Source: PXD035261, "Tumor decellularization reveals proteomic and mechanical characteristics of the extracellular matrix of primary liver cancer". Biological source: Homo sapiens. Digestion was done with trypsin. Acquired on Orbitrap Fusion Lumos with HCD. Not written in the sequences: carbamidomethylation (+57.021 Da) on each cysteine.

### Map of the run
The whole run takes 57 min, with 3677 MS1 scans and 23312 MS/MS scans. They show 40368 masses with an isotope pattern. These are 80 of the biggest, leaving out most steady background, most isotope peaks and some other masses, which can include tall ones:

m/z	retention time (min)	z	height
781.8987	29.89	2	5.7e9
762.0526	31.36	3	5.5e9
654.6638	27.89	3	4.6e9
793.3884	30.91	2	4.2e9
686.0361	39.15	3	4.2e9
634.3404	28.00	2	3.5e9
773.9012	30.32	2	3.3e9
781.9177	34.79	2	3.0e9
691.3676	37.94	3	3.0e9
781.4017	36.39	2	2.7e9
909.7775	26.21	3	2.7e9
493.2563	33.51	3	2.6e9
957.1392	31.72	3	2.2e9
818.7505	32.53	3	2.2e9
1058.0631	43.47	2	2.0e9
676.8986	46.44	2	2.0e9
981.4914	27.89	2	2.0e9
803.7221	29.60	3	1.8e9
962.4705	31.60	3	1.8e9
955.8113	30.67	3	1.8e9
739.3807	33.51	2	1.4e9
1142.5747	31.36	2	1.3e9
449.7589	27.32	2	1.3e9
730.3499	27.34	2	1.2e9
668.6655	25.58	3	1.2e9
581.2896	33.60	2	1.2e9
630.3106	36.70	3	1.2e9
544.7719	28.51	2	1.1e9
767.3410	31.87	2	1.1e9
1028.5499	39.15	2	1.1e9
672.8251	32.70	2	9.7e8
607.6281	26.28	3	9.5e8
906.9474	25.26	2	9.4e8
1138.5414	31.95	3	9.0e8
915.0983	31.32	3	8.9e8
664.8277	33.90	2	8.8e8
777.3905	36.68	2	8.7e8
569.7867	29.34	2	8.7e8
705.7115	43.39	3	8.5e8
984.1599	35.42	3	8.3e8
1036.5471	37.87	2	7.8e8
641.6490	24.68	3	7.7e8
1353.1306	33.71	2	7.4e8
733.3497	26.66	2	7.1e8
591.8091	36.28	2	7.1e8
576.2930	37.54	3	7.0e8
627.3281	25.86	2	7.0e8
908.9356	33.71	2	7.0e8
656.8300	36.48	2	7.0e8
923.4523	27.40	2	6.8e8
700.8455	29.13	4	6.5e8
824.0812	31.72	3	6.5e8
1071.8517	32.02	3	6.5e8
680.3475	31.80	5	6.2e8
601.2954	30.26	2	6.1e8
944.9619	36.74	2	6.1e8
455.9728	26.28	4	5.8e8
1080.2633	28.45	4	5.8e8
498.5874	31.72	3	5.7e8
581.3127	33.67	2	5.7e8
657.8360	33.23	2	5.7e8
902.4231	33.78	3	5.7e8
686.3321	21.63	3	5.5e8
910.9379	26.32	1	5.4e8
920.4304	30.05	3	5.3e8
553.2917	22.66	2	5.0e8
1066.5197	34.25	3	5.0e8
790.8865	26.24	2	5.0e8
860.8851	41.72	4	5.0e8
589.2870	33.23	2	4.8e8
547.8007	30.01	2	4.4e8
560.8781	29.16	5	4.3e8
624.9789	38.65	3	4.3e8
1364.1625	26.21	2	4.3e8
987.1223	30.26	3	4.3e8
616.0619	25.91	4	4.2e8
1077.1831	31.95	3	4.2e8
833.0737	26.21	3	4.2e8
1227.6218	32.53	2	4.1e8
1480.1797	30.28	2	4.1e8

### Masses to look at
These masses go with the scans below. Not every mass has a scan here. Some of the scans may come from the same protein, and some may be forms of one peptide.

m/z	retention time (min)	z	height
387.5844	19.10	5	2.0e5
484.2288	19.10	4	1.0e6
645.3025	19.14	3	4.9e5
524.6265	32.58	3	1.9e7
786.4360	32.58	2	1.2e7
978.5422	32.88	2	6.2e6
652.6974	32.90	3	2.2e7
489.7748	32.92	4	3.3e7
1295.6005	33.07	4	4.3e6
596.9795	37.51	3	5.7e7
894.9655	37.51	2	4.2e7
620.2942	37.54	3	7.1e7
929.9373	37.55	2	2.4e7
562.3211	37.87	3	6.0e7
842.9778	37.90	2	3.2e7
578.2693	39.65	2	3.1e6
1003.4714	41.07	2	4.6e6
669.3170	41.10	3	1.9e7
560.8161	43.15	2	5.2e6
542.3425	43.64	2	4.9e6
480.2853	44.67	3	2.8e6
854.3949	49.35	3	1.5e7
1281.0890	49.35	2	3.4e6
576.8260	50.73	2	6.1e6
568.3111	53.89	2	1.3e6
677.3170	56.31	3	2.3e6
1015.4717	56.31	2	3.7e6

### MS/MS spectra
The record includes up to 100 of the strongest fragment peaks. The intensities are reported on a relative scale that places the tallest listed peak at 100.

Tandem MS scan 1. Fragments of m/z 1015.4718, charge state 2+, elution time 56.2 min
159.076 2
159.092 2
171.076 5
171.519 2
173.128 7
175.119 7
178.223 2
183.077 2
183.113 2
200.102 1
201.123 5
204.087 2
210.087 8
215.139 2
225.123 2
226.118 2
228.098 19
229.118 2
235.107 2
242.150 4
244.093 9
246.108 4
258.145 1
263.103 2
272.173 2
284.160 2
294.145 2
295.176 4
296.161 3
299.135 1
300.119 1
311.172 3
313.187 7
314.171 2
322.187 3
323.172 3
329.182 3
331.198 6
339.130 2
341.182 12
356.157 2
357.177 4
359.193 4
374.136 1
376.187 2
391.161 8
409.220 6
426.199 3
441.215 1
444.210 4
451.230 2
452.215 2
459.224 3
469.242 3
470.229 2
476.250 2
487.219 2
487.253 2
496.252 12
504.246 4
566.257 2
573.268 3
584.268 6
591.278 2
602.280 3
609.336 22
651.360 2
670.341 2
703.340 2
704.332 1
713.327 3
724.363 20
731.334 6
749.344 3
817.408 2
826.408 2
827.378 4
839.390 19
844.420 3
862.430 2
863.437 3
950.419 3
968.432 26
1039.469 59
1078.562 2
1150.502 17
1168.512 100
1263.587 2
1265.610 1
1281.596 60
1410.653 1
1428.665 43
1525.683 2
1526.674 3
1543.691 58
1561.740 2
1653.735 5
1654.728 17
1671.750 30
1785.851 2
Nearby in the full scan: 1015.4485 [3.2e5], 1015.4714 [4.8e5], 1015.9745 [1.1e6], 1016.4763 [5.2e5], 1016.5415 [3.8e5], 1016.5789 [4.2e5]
Candidates, best first:
  GTSIQDFIEAEDDLSSFR - 99%
Source protein: Periostin (POSTN, Q15063)
Ions assigned: b2 = 159.076; int SI-CO = 173.128; y1 = 175.119; int SI-H2O = 183.113; int SI = 201.123; b3-H2O = 228.098; int DL = 229.118; int SF = 235.107; int IQ = 242.150; int QD = 244.093; b3 = 246.108; int DF = 263.103; int IEA-H2O = 296.161; int SIQ-H2O = 311.172; int IEA = 314.171; y2 = 322.187; int SIQ = 329.182; a4 = 331.198; b4-H2O = 341.182; int IQD = 357.177; b4 = 359.193; int DFI = 376.187; int QDF = 391.161; y3 = 409.220; int SIQD = 444.210; b5-H2O = 469.242; b5-NH3 = 470.229; b5 = 487.253; y4 = 496.252; int IQDF = 504.246; b6-H2O = 584.268; b6 = 602.280; y5 = 609.336; y6 = 724.363; b7-H2O = 731.334; b7 = 749.344; y14-H2O²⁺ = 827.378; y7 = 839.390; b8-H2O = 844.420; b8 = 862.430; y8-H2O = 950.419; y8 = 968.432; y9 = 1039.469; y10-H2O = 1150.502; y10 = 1168.512; y11-H2O = 1263.587; y11 = 1281.596; y12-H2O = 1410.653; y12 = 1428.665; y13-H2O = 1525.683; y13-NH3 = 1526.674; y13 = 1543.691; y14-H2O = 1653.735; y14-NH3 = 1654.728; y14 = 1671.750

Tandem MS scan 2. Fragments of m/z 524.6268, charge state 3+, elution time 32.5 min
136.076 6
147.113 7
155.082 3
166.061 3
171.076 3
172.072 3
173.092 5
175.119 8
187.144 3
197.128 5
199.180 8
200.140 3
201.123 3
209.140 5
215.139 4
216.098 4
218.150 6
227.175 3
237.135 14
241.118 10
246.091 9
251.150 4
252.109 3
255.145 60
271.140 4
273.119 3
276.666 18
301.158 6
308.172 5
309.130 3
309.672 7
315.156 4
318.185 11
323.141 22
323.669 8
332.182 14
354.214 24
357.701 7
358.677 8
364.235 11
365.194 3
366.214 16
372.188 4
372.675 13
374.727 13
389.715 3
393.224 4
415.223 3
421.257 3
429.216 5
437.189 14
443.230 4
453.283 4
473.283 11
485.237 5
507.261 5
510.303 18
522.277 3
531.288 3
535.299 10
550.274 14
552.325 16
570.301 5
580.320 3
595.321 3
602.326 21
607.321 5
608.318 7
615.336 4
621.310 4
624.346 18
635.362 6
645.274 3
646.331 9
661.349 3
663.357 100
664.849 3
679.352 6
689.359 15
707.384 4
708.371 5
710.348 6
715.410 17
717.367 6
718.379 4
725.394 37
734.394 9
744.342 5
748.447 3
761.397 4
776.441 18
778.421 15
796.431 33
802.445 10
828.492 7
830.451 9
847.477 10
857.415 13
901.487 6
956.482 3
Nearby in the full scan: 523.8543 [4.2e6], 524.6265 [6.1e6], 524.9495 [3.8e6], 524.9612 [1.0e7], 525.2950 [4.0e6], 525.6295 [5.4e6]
Candidates, best first:
  IIHGNQIATNGVVHV - 99%
Source protein: Periostin (POSTN, Q15063)
Ions assigned: int AT-H2O = 155.082; int GN = 172.072; int AT = 173.092; a2 = 199.180; int TN = 216.098; b2 = 227.175; y2-H2O = 237.135; int IH = 251.150; y2 = 255.145; int NGV = 271.140; int TNG = 273.119; int IHG = 308.172; int HGN = 309.130; b6-NH3²⁺ = 323.669; b6²⁺ = 332.182; y3 = 354.214; b3 = 364.235; int TNGV = 372.188; y8-H2O²⁺ = 389.715; int GVVH = 393.224; b4 = 421.257; int HGNQ = 437.189; y4 = 453.283; y5 = 510.303; b5 = 535.299; y6-NH3 = 607.321; y6 = 624.346; a6 = 635.362; b6-NH3 = 646.331; b6 = 663.357; y7-H2O = 707.384; y7-NH3 = 708.371; y7 = 725.394; a7 = 748.447; b7 = 776.441; y8-H2O = 778.421; y8 = 796.431; b8-NH3 = 830.451; b8 = 847.477

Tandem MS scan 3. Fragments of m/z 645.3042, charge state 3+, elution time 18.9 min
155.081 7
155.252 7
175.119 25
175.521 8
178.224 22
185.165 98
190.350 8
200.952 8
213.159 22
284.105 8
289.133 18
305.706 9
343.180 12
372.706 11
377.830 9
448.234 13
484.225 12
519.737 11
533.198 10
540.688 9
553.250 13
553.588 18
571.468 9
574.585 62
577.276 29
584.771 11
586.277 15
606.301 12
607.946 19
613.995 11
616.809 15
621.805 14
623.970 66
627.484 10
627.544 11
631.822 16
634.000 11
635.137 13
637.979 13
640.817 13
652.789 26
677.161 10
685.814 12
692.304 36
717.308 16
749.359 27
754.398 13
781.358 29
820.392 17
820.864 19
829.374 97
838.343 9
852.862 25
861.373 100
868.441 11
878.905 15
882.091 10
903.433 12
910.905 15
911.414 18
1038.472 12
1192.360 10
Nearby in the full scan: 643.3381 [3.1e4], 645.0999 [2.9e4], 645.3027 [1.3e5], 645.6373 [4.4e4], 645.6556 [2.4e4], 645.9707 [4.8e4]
Candidates, best first:
  LVCKEHEAM(ox)KDELCR - 99%
Source protein: Microfibrillar-associated protein 5 (MFAP5, Q13361)
Ions assigned: y1 = 175.119; a2 = 185.165; b2 = 213.159; int CK = 289.133; y3 = 448.234; y7²⁺ = 484.225; y8²⁺ = 519.737; y13³⁺ = 574.585; y4 = 577.276; b10²⁺ = 621.805; precursor-CH4SO³⁺ = 623.970; y10²⁺ = 652.789; y5 = 692.304; y11²⁺ = 717.308; y12-CH4SO²⁺ = 749.359; y12²⁺ = 781.358; y6 = 820.392; y13-CH4SO²⁺ = 829.374; y13-NH3²⁺ = 852.862; y13²⁺ = 861.373; y14-CH4SO²⁺ = 878.905; y7-CH4SO = 903.433; y14²⁺ = 910.905; y14²⁺ isotope = 911.414; y8 = 1038.472

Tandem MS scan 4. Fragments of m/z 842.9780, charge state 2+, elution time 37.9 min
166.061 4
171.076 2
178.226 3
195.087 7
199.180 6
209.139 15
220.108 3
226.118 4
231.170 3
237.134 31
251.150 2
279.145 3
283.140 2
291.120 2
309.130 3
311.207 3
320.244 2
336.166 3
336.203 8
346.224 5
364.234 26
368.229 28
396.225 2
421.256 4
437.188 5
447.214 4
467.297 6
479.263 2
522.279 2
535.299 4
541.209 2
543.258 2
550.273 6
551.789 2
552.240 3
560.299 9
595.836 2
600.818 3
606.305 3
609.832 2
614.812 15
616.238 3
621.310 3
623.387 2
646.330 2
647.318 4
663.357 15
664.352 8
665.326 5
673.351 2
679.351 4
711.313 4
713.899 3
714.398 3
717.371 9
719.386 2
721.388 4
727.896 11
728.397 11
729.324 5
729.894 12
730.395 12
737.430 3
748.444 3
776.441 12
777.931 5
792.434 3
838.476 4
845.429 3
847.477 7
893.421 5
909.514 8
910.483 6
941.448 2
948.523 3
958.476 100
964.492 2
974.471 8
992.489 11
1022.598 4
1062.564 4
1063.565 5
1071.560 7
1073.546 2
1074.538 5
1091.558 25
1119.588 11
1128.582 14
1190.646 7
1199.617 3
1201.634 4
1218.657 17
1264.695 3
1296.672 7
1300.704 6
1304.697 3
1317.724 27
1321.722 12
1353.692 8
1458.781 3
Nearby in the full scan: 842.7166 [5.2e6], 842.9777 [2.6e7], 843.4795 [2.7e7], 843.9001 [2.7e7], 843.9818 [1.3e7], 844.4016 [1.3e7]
Against scan 2, the neutral mass is about 113.08 Da heavier. The peaks in common include that scan's b3, b4, b5, b6, b7 and b8. Shifted by that mass: that scan's y2 to 368.229 (y3 here), y3 to 467.297 (y4 here), y5 to 623.387 (y6 here), y6 to 737.430 (y7 here), y7 to 838.476 (y8 here).
Candidates, best first:
  IIHGNQIATNGVVHVI - 99%
Source protein: Periostin (POSTN, Q15063)
Ions assigned: a2 = 199.180; y2 = 231.170; int HGN = 309.130; int VVH = 336.203; b3-H2O = 346.224; b3 = 364.234; y3 = 368.229; b4 = 421.256; int HGNQ = 437.188; y4 = 467.297; b5 = 535.299; b11-NH3²⁺ = 551.789; b11²⁺ = 560.299; b12²⁺ = 609.832; y6 = 623.387; b6-NH3 = 646.330; b6 = 663.357; b14-NH3²⁺ = 719.386; b14²⁺ = 727.896; b14²⁺ isotope = 728.397; y14²⁺ = 729.894; y14²⁺ isotope = 730.395; y7 = 737.430; a7 = 748.444; b7 = 776.441; y8 = 838.476; b8 = 847.477; y9 = 909.514; b9 = 948.523; y10 = 1022.598; b10 = 1062.564; b10 isotope = 1063.565; b11 = 1119.588; b12-NH3 = 1201.634; b12 = 1218.657; y12 = 1264.695; b13-NH3 = 1300.704; y13-NH3 = 1304.697; b13 = 1317.724; y13 = 1321.722; y14 = 1458.781

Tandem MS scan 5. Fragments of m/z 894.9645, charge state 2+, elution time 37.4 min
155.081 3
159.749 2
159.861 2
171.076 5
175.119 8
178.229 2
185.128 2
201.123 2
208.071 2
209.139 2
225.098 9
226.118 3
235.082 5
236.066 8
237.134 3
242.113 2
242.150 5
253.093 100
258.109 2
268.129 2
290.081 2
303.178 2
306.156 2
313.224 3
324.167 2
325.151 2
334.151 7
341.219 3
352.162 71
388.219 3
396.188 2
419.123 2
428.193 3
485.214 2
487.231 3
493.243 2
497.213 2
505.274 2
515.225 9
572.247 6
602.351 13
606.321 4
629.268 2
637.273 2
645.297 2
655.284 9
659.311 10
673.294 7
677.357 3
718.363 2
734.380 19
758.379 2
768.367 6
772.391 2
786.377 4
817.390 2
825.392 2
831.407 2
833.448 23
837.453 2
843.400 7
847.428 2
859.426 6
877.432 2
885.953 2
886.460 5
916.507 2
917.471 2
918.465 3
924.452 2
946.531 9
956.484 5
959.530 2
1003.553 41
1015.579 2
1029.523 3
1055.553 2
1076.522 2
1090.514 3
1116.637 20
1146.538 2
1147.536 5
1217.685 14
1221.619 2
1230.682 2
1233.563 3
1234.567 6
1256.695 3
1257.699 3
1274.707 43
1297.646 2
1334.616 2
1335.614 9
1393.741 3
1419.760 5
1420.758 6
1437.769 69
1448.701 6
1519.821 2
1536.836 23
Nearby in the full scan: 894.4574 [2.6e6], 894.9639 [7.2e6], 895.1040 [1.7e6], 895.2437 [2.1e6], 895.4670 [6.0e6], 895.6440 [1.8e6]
Candidates, best first:
  DHVYGTLGIVGATTTQR - 99%
Source protein: Periostin (POSTN, Q15063)
Ions assigned: y1 = 175.119; int HV-CO = 209.139; a2 = 225.098; b2-H2O = 235.082; int HV = 237.134; b2 = 253.093; y2 = 303.178; a3 = 324.167; b3-H2O = 334.151; int IVGA = 341.219; b3 = 352.162; a4 = 487.231; b4-H2O = 497.213; y4 = 505.274; b4 = 515.225; b5 = 572.247; y5 = 606.321; a6 = 645.297; b6-H2O = 655.284; b6 = 673.294; y6 = 677.357; y7 = 734.380; a7 = 758.379; b7-H2O = 768.367; b7 = 786.377; b8-H2O = 825.392; y8 = 833.448; y16²⁺ = 837.453; b8 = 843.400; precursor-H2O²⁺ = 885.953; precursor-NH3²⁺ = 886.460; y9 = 946.531; b9 = 956.484; y10 = 1003.553; b10 = 1055.553; y11 = 1116.637; y12 = 1217.685; y13-H2O = 1256.695; y13-H2O isotope = 1257.699; y13 = 1274.707; y14-H2O = 1419.760; y14-H2O isotope = 1420.758; y14 = 1437.769; y15-NH3 = 1519.821; y15 = 1536.836

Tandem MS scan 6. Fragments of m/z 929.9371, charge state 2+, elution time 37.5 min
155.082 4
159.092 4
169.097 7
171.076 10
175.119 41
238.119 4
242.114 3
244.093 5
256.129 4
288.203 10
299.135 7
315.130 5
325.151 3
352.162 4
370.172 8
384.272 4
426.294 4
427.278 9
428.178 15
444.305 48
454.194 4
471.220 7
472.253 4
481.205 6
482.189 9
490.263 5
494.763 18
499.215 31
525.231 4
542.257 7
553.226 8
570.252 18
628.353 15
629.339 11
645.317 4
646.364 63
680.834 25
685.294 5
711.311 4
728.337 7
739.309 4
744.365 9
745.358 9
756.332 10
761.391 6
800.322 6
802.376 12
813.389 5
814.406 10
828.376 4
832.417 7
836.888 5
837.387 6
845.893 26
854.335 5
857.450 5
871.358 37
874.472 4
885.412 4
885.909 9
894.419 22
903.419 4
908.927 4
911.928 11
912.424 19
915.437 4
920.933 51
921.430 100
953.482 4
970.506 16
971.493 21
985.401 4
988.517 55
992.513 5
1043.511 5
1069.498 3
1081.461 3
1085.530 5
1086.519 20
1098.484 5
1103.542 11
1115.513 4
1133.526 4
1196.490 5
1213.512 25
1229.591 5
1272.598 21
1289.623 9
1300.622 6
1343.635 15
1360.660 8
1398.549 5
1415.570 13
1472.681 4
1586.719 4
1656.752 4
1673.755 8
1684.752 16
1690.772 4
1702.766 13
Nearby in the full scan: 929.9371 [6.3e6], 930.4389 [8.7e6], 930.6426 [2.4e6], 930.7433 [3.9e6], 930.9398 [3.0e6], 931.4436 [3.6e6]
Candidates, best first:
  APSNEAWDNLDSDIRR - 99%
Source protein: Periostin (POSTN, Q15063)
Ions assigned: imm(W) = 159.092; b2 = 169.097; y1 = 175.119; b3-H2O = 238.119; int NE = 244.093; b3 = 256.129; int PSN = 299.135; int NEA = 315.130; b4-H2O = 352.162; b4 = 370.172; y3-H2O = 426.294; y3-NH3 = 427.278; int PSNE = 428.178; y3 = 444.305; a5 = 471.220; int SDIR = 472.253; b5-H2O = 481.205; b5-NH3 = 482.189; y8²⁺ = 494.763; b5 = 499.215; a6 = 542.257; b6-NH3 = 553.226; b6 = 570.252; y5-H2O = 628.353; y5-NH3 = 629.339; y10²⁺ = 645.317; y5 = 646.364; y11²⁺ = 680.834; int PSNEAW = 685.294; a7 = 728.337; b7-NH3 = 739.309; y6-NH3 = 744.365; y12²⁺ = 745.358; b7 = 756.332; y6 = 761.391; y13²⁺ = 802.376; y14-H2O²⁺ = 836.888; y14-NH3²⁺ = 837.387; y14²⁺ = 845.893; b8-NH3 = 854.335; y7-NH3 = 857.450; b8 = 871.358; y7 = 874.472; y15-H2O²⁺ = 885.412; y15-NH3²⁺ = 885.909; y15²⁺ = 894.419; precursor-H2O²⁺ = 920.933; precursor-NH3²⁺ = 921.430; y8-H2O = 970.506; y8-NH3 = 971.493; b9 = 985.401; y8 = 988.517; b10-NH3 = 1081.461; y9-H2O = 1085.530; y9-NH3 = 1086.519; b10 = 1098.484; y9 = 1103.542; b11-NH3 = 1196.490; b11 = 1213.512; y10-NH3 = 1272.598; y10 = 1289.623; y11-NH3 = 1343.635; y11 = 1360.660; b13-NH3 = 1398.549; b13 = 1415.570; y12-NH3 = 1472.681; y13-NH3 = 1586.719; a15 = 1656.752; y14-NH3 = 1673.755; b15 = 1684.752; y14 = 1690.772

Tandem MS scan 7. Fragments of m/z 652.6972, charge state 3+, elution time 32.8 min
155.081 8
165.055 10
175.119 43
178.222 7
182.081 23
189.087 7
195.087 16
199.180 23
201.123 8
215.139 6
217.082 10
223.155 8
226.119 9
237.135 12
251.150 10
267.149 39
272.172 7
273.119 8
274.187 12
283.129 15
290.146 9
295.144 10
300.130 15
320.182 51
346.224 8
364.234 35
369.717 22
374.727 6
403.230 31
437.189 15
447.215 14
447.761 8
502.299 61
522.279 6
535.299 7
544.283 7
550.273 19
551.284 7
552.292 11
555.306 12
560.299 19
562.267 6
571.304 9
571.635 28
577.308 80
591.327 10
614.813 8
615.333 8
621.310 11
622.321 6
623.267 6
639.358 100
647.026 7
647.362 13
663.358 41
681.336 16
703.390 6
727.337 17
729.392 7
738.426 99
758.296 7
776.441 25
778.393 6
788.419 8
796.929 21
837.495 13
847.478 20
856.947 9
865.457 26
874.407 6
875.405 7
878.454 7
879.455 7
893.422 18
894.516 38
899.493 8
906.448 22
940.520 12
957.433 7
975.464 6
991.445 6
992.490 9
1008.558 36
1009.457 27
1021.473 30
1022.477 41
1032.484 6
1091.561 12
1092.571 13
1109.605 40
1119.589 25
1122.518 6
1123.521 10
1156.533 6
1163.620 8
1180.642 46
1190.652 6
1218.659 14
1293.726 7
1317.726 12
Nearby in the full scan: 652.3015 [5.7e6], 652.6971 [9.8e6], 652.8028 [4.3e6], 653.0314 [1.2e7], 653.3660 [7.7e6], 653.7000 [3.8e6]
Against scan 4, the neutral mass is about 271.13 Da heavier. Shared peaks include that scan's b5, b6, b7, b8, b11, b11²⁺, b12 and b13. Shifted by that mass: scan 4's y2 to 502.299 (y4 here), y3 to 639.358 (y5 here), y4 to 738.426 (y6 here), y6 to 894.516 (y8 here), y7 to 1008.558 (y9 here).
Candidates, best first:
  IIHGNQIATNGVVHVIDR - 99%
Source protein: Periostin (POSTN, Q15063)
Ions assigned: y1 = 175.119; int HG = 195.087; a2 = 199.180; int IH-CO = 223.155; int VH = 237.135; int IH = 251.150; y2-NH3 = 273.119; y2 = 290.146; int GNQ = 300.130; y5²⁺ = 320.182; b3-H2O = 346.224; b3 = 364.234; y6²⁺ = 369.717; y3 = 403.230; int HGNQ = 437.189; y8²⁺ = 447.761; y4 = 502.299; b5 = 535.299; y10²⁺ = 555.306; b11²⁺ = 560.299; y16³⁺ = 577.308; y5 = 639.358; precursor-NH3³⁺ = 647.026; y12²⁺ = 647.362; b6 = 663.358; y6 = 738.426; b7 = 776.441; y15-NH3²⁺ = 788.419; y15²⁺ = 796.929; y7 = 837.495; b8 = 847.478; y16-NH3²⁺ = 856.947; y16²⁺ = 865.457; y8 = 894.516; y9 = 1008.558; y10-NH3 = 1092.571; y10 = 1109.605; b11 = 1119.589; y11-NH3 = 1163.620; y11 = 1180.642; b12 = 1218.659; y12 = 1293.726; b13 = 1317.726

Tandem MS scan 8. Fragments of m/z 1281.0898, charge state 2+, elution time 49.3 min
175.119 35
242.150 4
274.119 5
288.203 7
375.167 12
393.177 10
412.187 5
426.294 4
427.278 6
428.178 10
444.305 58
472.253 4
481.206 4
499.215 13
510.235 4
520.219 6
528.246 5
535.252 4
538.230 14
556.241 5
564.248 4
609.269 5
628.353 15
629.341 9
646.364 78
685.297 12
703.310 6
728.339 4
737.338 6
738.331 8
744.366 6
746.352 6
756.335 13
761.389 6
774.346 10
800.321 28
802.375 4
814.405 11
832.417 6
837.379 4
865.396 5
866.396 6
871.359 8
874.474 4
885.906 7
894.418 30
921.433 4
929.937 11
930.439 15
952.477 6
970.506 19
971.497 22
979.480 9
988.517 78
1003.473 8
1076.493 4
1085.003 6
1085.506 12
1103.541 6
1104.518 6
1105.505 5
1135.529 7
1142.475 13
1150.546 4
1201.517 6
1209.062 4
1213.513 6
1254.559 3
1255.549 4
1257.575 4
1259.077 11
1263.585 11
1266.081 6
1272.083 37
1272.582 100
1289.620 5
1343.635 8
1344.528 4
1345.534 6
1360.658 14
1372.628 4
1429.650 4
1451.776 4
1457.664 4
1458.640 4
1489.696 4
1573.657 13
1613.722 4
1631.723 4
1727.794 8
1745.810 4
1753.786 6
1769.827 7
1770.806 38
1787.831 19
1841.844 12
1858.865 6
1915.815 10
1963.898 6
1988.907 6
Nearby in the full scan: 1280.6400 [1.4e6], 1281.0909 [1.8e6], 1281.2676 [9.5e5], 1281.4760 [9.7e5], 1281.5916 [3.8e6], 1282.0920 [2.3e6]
Against scan 6, this peptide measures about 702.31 Da heavier. The peaks in common include scan 6's y6, y7, y8, y9, y10, y11, y13²⁺ and y15²⁺. Shifted by that mass: that scan's b5 to 1201.517 (b11 here), b7 to 1458.640 (b13 here), b8 to 1573.657 (b14 here), b11 to 1915.815 (b17 here).
Candidates, best first:
  GSFTYFAPSNEAWDNLDSDIRR - 99%
Source protein: Periostin (POSTN, Q15063)
Ions assigned: y1 = 175.119; b3-H2O = 274.119; b4-H2O = 375.167; b4 = 393.177; int FTY = 412.187; y3-H2O = 426.294; y3-NH3 = 427.278; int PSNE = 428.178; y3 = 444.305; int SDIR = 472.253; int SFTY = 499.215; a5 = 528.246; b5-H2O = 538.230; b5 = 556.241; y5-H2O = 628.353; y5-NH3 = 629.341; y5 = 646.364; b6-H2O = 685.297; b6 = 703.310; y6-NH3 = 744.366; a7 = 746.352; b7-H2O = 756.335; y6 = 761.389; b7 = 774.346; y13²⁺ = 802.375; y14-NH3²⁺ = 837.379; y7 = 874.474; y15-NH3²⁺ = 885.906; y15²⁺ = 894.418; y16²⁺ = 929.937; y16²⁺ isotope = 930.439; y8-H2O = 970.506; y8-NH3 = 971.497; y8 = 988.517; y17²⁺ = 1003.473; y18-NH3²⁺ = 1076.493; y18²⁺ = 1085.003; y18²⁺ isotope = 1085.506; y9 = 1103.541; y19²⁺ = 1135.529; b11 = 1201.517; y20²⁺ = 1209.062; precursor-H2O²⁺ = 1272.083; precursor-NH3²⁺ = 1272.582; y10 = 1289.620; y11-NH3 = 1343.635; y11 = 1360.658; b13 = 1458.640; y12 = 1489.696; b14 = 1573.657; y15-H2O = 1769.827; y15-NH3 = 1770.806; y15 = 1787.831; y16-NH3 = 1841.844; y16 = 1858.865; b17 = 1915.815; y17-NH3 = 1988.907

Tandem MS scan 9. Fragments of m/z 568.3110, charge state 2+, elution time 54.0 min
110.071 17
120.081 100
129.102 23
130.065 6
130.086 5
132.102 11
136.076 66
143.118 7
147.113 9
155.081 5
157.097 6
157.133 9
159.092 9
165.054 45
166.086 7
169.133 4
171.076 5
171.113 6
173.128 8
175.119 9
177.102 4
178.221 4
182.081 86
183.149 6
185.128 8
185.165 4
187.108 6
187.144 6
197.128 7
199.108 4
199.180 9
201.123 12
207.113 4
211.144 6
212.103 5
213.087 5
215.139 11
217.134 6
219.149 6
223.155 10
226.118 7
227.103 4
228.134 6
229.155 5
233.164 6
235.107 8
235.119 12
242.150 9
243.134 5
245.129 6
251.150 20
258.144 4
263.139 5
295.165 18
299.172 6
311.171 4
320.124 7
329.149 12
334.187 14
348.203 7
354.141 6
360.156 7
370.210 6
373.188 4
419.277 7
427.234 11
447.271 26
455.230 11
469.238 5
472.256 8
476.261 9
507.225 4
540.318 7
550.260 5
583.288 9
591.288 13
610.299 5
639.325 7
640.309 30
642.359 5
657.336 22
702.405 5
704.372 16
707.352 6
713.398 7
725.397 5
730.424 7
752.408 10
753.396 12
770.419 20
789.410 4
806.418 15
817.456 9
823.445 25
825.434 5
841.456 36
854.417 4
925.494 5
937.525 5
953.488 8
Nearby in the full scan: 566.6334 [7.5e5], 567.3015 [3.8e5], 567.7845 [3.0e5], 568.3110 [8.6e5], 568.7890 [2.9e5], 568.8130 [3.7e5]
Candidates, best first:
  QPFVQGLALY - 99%
Source protein: Angiotensinogen (AGT, P01019)
Ions assigned: imm(F) = 120.081; imm(Y) = 136.076; int GL-CO = 143.118; int LA-CO = 157.133; int GL = 171.113; y1 = 182.081; int LA = 185.128; int PF-CO = 217.134; b2 = 226.118; int VQ = 228.134; int GLA = 242.150; int PF = 245.129; y2 = 295.165; int QGL = 299.172; int QGLA = 370.210; b3 = 373.188; b4-NH3 = 455.230; b4 = 472.256; b5-NH3 = 583.288; b6-H2O = 639.325; b6-NH3 = 640.309; int PFVQGL = 642.359; b6 = 657.336; b7-H2O = 752.408; b7-NH3 = 753.396; b7 = 770.419; b8-H2O = 823.445; b8 = 841.456

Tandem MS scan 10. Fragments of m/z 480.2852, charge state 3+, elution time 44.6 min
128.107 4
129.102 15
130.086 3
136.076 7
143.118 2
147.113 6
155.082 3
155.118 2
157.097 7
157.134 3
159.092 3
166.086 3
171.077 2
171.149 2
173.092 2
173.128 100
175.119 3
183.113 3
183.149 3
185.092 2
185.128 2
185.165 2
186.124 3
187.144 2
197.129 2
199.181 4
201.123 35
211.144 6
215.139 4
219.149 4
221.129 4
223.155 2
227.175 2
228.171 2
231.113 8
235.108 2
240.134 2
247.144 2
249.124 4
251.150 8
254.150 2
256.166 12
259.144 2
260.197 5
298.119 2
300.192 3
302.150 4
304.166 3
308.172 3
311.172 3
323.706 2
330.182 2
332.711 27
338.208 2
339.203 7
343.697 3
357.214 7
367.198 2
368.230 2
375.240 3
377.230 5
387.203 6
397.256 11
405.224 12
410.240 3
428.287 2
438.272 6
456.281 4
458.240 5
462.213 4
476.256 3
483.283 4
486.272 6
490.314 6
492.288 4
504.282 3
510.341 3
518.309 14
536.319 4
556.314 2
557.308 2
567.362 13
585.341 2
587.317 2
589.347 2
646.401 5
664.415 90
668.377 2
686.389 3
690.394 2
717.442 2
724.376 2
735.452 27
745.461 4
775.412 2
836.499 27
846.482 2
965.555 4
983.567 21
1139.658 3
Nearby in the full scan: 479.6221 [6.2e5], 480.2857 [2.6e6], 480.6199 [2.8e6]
Candidates, best first:
  TVVGVFTAPGLHLK - 99%
Source protein: Angiotensinogen (AGT, P01019)
Ions assigned: y1-H2O = 129.102; y1-NH3 = 130.086; y1 = 147.113; int PG = 155.082; int VG = 157.097; int TA = 173.092; a2 = 173.128; b2-H2O = 183.113; b2 = 201.123; int VF-CO = 219.149; int FT-CO = 221.129; int LH-CO = 223.155; int FT-H2O = 231.113; int VF = 247.144; int FT = 249.124; int LH = 251.150; int VVG = 256.166; y2 = 260.197; b3 = 300.192; int GVF = 304.166; int GLH = 308.172; y6²⁺ = 332.711; b4-H2O = 339.203; b4 = 357.214; y7²⁺ = 368.230; y3 = 397.256; int PGLH = 405.224; y8-NH3²⁺ = 410.240; a5 = 428.287; b5-H2O = 438.272; b5 = 456.281; y9-H2O²⁺ = 483.283; y9²⁺ = 492.288; y4 = 510.341; int PGLHL = 518.309; y5 = 567.362; b6-H2O = 585.341; y6 = 664.415; b7-H2O = 686.389; y7 = 735.452; y8 = 836.499; y9-H2O = 965.555; y9 = 983.567; y11 = 1139.658

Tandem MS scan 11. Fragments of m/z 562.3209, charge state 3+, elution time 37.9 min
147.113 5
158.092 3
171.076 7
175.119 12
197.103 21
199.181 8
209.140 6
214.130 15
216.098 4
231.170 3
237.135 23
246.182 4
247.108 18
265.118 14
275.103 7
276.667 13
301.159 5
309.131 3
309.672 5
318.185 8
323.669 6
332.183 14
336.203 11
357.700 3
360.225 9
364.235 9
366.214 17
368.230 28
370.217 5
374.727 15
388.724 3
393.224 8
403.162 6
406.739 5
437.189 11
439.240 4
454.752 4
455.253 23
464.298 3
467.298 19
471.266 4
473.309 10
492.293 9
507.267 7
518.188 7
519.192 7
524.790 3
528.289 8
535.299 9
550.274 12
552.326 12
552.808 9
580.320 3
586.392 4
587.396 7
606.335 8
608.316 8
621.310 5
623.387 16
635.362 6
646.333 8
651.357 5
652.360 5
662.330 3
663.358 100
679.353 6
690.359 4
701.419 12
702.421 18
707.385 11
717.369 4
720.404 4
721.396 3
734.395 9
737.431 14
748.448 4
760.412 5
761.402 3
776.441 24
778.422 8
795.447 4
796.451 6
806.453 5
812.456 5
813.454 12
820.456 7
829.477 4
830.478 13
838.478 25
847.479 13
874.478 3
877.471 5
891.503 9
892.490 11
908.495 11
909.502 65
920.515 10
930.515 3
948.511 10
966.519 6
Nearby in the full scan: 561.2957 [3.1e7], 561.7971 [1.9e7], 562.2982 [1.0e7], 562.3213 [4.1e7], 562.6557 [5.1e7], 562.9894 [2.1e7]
Same neutral mass as scan 4, at another charge and at about the same time. The peaks in common include scan 4's b7, b8, y2, y3, y4, y6, y7 and y8.
Candidates, best first:
  IIHGNQIATNGVVHVI - 99%
Source protein: Periostin (POSTN, Q15063)
Ions assigned: a2 = 199.181; int VH-CO = 209.140; int TN = 216.098; y2 = 231.170; int VH = 237.135; int HGN = 309.131; b6-NH3²⁺ = 323.669; b6²⁺ = 332.183; int VVH = 336.203; b3 = 364.235; y3 = 368.230; b7²⁺ = 388.724; int GVVH = 393.224; int HGNQ = 437.189; y4 = 467.298; b5 = 535.299; y6 = 623.387; a6 = 635.362; b6-NH3 = 646.333; y13-H2O²⁺ = 652.360; b6 = 663.358; y7-NH3 = 720.404; y7 = 737.431; a7 = 748.448; b7 = 776.441; y8 = 838.478; b8 = 847.479; y9-H2O = 891.503; y9-NH3 = 892.490; b9-H2O = 930.515

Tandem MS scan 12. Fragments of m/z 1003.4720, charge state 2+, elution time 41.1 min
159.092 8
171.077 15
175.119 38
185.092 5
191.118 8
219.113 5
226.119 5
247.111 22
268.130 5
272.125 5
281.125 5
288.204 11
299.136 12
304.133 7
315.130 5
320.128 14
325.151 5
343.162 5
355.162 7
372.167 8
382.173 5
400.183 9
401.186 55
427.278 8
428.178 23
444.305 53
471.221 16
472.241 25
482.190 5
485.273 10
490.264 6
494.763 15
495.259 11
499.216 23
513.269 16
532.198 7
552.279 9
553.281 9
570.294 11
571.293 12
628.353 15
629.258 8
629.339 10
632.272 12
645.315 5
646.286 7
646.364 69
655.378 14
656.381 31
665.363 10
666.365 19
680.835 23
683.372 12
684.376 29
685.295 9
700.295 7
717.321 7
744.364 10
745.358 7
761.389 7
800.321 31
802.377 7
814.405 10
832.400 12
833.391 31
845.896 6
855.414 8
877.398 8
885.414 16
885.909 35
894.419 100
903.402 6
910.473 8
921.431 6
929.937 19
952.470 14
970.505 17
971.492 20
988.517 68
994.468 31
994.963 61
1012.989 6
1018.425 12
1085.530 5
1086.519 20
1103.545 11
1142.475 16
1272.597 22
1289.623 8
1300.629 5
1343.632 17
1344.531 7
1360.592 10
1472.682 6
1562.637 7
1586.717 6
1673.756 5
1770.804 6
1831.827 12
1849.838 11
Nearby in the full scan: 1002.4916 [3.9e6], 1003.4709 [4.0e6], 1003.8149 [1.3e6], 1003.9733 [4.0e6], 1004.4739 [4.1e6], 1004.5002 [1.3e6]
Relative to scan 6, this peptide measures about 147.07 Da heavier. The peaks in common include that scan's y9, y10, y10²⁺, y11²⁺, y12²⁺, y13²⁺, y14²⁺ and y15²⁺. Shifted by that mass: scan 6's b5 to 646.286 (b6 here), b6 to 717.321 (b7 here), b7 to 903.402 (b8 here), b8 to 1018.425 (b9 here), b11 to 1360.592 (b12 here).
Candidates, best first:
  FAPSNEAWDNLDSDIRR - 99%
Source protein: Periostin (POSTN, Q15063)
Ions assigned: imm(W) = 159.092; y1 = 175.119; int PS = 185.092; a2 = 191.118; b2 = 219.113; int PSN-H2O = 281.125; int PSN = 299.136; int NEA = 315.130; int DNL = 343.162; y3-NH3 = 427.278; int PSNE = 428.178; y3 = 444.305; y8²⁺ = 494.763; int PSNEA = 499.216; y9²⁺ = 552.279; y5-H2O = 628.353; b6-NH3 = 629.258; y5-NH3 = 629.339; y10²⁺ = 645.315; b6 = 646.286; y5 = 646.364; y11²⁺ = 680.835; int PSNEAW = 685.295; b7-NH3 = 700.295; b7 = 717.321; y6-NH3 = 744.364; y12²⁺ = 745.358; y6 = 761.389; y13²⁺ = 802.377; y14²⁺ = 845.896; y15-H2O²⁺ = 885.414; y15-NH3²⁺ = 885.909; y15²⁺ = 894.419; b8 = 903.402; y16-NH3²⁺ = 921.431; y16²⁺ = 929.937; y8-H2O = 970.505; y8-NH3 = 971.492; y8 = 988.517; precursor-H2O²⁺ = 994.468; precursor-NH3²⁺ = 994.963; b9 = 1018.425; y9-H2O = 1085.530; y9-NH3 = 1086.519; y9 = 1103.545; y10-NH3 = 1272.597; y10 = 1289.623; y11-NH3 = 1343.632; b12 = 1360.592; y12-NH3 = 1472.682; b14 = 1562.637; y13-NH3 = 1586.717; y14-NH3 = 1673.756; y15-NH3 = 1770.804; b16 = 1831.827

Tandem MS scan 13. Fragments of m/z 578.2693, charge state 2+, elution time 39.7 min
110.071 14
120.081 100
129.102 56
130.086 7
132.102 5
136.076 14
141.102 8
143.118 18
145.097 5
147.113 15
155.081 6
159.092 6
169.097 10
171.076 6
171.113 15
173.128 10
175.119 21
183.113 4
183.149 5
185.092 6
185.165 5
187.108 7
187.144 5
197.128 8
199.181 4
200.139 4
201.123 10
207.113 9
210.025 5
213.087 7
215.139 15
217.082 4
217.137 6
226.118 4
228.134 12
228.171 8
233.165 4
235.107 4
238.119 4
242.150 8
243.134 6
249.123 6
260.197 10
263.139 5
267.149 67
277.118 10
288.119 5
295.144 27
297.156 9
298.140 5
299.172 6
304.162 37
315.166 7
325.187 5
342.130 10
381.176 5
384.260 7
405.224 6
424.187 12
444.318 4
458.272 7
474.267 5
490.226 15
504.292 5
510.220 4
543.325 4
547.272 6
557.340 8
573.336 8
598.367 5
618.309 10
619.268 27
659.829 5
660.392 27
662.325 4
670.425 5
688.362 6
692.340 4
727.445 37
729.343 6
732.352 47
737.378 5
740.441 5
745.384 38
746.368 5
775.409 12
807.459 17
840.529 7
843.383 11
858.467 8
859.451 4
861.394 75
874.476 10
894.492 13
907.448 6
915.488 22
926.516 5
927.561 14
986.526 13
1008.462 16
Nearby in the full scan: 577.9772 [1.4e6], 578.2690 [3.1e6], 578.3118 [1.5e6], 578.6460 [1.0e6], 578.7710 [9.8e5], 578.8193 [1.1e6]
Candidates, best first:
  FFELEADER - 99%
Source protein: Angiotensinogen (AGT, P01019)
Ions assigned: imm(F) = 120.081; y1 = 175.119; a2 = 267.149; b2 = 295.144; y2 = 304.162; b3 = 424.187; y4 = 490.226; y5 = 619.268; y6 = 732.352; y7-H2O = 843.383; y7 = 861.394; y8 = 1008.462

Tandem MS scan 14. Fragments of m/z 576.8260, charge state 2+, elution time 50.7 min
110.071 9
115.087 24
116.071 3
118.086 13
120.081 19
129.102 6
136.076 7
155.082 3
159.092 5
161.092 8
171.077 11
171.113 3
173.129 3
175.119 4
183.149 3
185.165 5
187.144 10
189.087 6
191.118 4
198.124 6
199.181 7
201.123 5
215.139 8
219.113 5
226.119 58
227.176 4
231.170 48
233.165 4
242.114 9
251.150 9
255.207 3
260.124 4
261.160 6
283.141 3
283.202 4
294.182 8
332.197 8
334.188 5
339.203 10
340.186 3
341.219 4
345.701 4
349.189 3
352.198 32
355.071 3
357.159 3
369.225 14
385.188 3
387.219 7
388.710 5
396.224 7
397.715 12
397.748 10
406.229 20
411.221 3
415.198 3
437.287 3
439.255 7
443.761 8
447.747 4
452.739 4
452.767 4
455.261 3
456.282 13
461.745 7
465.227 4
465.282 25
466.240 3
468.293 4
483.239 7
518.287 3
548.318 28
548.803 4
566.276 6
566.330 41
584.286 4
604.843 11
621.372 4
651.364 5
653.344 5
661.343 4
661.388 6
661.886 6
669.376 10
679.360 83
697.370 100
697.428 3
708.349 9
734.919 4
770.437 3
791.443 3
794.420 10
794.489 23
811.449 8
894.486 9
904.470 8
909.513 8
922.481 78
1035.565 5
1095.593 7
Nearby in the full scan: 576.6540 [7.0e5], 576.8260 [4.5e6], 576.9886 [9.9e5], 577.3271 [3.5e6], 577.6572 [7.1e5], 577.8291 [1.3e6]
Candidates, best first:
  TIHLTMPQLV - 99%
Source protein: Angiotensinogen (AGT, P01019)
Ions assigned: imm(H) = 110.071; y1 = 118.086; a2 = 187.144; int PQ-CO = 198.124; b2 = 215.139; int PQ = 226.119; y2 = 231.170; int IH = 251.150; b3-H2O = 334.188; int PQL = 339.203; b6-H2O²⁺ = 340.186; y3-H2O = 341.219; b6²⁺ = 349.189; b3 = 352.198; int MPQ = 357.159; b7-H2O²⁺ = 388.710; b7²⁺ = 397.715; a4 = 437.287; y4-NH3 = 439.255; b8-H2O²⁺ = 452.739; y4 = 456.282; b8²⁺ = 461.745; b4 = 465.282; int HLTM = 483.239; b9²⁺ = 518.287; b5-H2O = 548.318; b5 = 566.330; a6 = 669.376; b6-H2O = 679.360; b6 = 697.370; b7 = 794.420; a8 = 894.486; b8-H2O = 904.470; b8 = 922.481; b9 = 1035.565

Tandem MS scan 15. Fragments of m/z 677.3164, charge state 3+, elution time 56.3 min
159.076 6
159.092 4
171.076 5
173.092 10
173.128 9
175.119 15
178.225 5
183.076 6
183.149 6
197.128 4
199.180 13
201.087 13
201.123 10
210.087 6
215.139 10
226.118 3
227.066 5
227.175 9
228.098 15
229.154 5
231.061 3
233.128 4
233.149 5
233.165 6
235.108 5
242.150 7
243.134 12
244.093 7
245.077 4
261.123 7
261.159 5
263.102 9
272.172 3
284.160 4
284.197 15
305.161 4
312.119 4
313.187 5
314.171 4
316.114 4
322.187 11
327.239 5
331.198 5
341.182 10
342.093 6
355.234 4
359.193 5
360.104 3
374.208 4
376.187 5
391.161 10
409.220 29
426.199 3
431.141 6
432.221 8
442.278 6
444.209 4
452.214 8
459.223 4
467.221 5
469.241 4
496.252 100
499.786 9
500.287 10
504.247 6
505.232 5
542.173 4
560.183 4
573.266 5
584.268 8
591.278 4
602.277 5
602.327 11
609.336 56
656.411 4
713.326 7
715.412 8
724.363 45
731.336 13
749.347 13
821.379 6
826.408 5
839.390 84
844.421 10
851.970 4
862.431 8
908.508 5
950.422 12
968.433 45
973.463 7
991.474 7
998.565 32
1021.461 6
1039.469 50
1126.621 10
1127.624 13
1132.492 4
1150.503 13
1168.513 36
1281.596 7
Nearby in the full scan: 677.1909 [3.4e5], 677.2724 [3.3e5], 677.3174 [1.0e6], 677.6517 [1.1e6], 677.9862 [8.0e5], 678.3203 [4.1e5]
The same neutral mass as scan 1, in a different charge state and at about the same time. The peaks in common include scan 1's y4, y5, y6, y7, y8, y9, y10 and y11.
Candidates, best first:
  GTSIQDFIEAEDDLSSFR - 99%
Source protein: Periostin (POSTN, Q15063)
Ions assigned: b2 = 159.076; int EA-CO = 173.092; int SI-CO = 173.128; y1 = 175.119; int EA-H2O = 183.076; int EA = 201.087; int SI = 201.123; int IE-CO = 215.139; int ED-H2O = 227.066; b3-H2O = 228.098; int DD = 231.061; int FI-CO = 233.165; int SF = 235.108; int IQ = 242.150; int IE = 243.134; int QD = 244.093; int ED = 245.077; int FI = 261.159; int DF = 263.102; y2-NH3 = 305.161; int IEA = 314.171; int AED = 316.114; y2 = 322.187; a4 = 331.198; b4-H2O = 341.182; int EDD-H2O = 342.093; b4 = 359.193; int EDD = 360.104; int DFI = 376.187; int QDF = 391.161; y3 = 409.220; int AEDD = 431.141; int SIQD = 444.209; b5-H2O = 469.241; y4 = 496.252; int IQDF = 504.247; int DFIE = 505.232; b6-H2O = 584.268; b6 = 602.277; y5 = 609.336; y6 = 724.363; b7-H2O = 731.336; b7 = 749.347; y7-H2O = 821.379; y7 = 839.390; b8-H2O = 844.421; b8 = 862.431; y8-H2O = 950.422; y8 = 968.433; b9-H2O = 973.463; b9 = 991.474; y9-H2O = 1021.461; y9 = 1039.469; y10-H2O = 1150.503; y10 = 1168.513; y11 = 1281.596

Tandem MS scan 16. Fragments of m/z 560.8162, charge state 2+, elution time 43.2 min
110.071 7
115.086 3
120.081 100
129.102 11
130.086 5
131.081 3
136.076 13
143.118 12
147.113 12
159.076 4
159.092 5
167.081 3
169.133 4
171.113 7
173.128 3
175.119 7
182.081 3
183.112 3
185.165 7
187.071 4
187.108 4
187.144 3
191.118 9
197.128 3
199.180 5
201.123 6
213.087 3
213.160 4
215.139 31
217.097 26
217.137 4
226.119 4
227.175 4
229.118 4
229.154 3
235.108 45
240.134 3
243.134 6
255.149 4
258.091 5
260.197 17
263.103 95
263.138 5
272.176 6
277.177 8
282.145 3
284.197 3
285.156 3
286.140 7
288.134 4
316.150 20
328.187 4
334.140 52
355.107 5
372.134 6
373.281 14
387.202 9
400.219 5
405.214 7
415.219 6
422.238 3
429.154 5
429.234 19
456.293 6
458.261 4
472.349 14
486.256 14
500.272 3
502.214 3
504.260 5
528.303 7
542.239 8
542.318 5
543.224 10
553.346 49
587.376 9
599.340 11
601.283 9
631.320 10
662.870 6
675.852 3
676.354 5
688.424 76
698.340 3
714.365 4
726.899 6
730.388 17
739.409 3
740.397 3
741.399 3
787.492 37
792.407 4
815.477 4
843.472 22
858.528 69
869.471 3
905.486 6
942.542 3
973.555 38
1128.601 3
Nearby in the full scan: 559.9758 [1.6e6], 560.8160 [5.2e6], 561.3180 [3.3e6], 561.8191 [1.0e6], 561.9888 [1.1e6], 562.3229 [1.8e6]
Candidates, best first:
  FDAVTDVIIK - 99%
Source protein: Guanine nucleotide-binding protein G(i) subunit alpha-2 (GNAI2, P04899) (or a close relative)
Ions assigned: imm(F) = 120.081; y1-H2O = 129.102; y1-NH3 = 130.086; int AV-CO = 143.118; y1 = 147.113; int DA-CO = 159.076; int AV = 171.113; int VT-CO = 173.128; int VT-H2O = 183.112; int VI-CO = 185.165; int DA = 187.071; int II-CO = 199.180; int VT = 201.123; int VI = 213.160; int II = 227.175; a2 = 235.108; y2 = 260.197; b2 = 263.103; int DAV = 286.140; int VTD = 316.150; int DVI = 328.187; b3 = 334.140; y3 = 373.281; int VTDV = 415.219; int TDVI = 429.234; y4 = 472.349; y5 = 587.376; y6 = 688.424; y7 = 787.492; y8 = 858.528; y9 = 973.555

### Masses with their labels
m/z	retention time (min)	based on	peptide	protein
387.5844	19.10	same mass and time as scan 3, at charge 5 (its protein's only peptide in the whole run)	LVCKEHEAM(ox)KDELCR	MFAP5 (rests on one peptide)
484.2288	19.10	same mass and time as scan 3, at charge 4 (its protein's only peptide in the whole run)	LVCKEHEAM(ox)KDELCR	MFAP5 (rests on one peptide)
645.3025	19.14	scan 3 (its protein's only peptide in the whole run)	LVCKEHEAM(ox)KDELCR	MFAP5 (rests on one peptide)
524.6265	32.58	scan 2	IIHGNQIATNGVVHV	POSTN
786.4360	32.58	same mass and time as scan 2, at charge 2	IIHGNQIATNGVVHV	POSTN
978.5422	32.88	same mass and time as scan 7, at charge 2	IIHGNQIATNGVVHVIDR	POSTN
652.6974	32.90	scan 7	IIHGNQIATNGVVHVIDR	POSTN
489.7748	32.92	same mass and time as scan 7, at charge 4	IIHGNQIATNGVVHVIDR	POSTN
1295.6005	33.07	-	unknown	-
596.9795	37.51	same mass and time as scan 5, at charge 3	DHVYGTLGIVGATTTQR	POSTN
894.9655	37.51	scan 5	DHVYGTLGIVGATTTQR	POSTN
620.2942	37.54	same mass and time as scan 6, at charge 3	APSNEAWDNLDSDIRR	POSTN
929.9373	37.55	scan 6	APSNEAWDNLDSDIRR	POSTN
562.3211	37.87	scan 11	IIHGNQIATNGVVHVI	POSTN
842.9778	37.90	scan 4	IIHGNQIATNGVVHVI	POSTN
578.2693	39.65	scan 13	FFELEADER	AGT
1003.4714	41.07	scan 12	FAPSNEAWDNLDSDIRR	POSTN
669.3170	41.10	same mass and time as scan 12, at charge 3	FAPSNEAWDNLDSDIRR	POSTN
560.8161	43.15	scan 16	FDAVTDVIIK	GNAI2 (or a close relative)
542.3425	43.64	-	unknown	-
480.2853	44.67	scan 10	TVVGVFTAPGLHLK	AGT
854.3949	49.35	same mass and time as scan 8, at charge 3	GSFTYFAPSNEAWDNLDSDIRR	POSTN
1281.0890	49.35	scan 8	GSFTYFAPSNEAWDNLDSDIRR	POSTN
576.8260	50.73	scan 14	TIHLTMPQLV	AGT
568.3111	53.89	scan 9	QPFVQGLALY	AGT
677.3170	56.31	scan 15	GTSIQDFIEAEDDLSSFR	POSTN
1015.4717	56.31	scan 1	GTSIQDFIEAEDDLSSFR	POSTN

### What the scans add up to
- Scans 1, 2, 4, 5, 6, 7, 8, 11, 12 and 15: 8 peptides of Periostin (POSTN, Q15063). These scans cover residues 99-115, 130-151, 211-228 and 234-251 of its 836 residues.
- Scans 9, 10, 13 and 14: 4 peptides of Angiotensinogen (AGT, P01019). These scans cover residues 198-221, 367-376 and 420-428 of its 476 residues.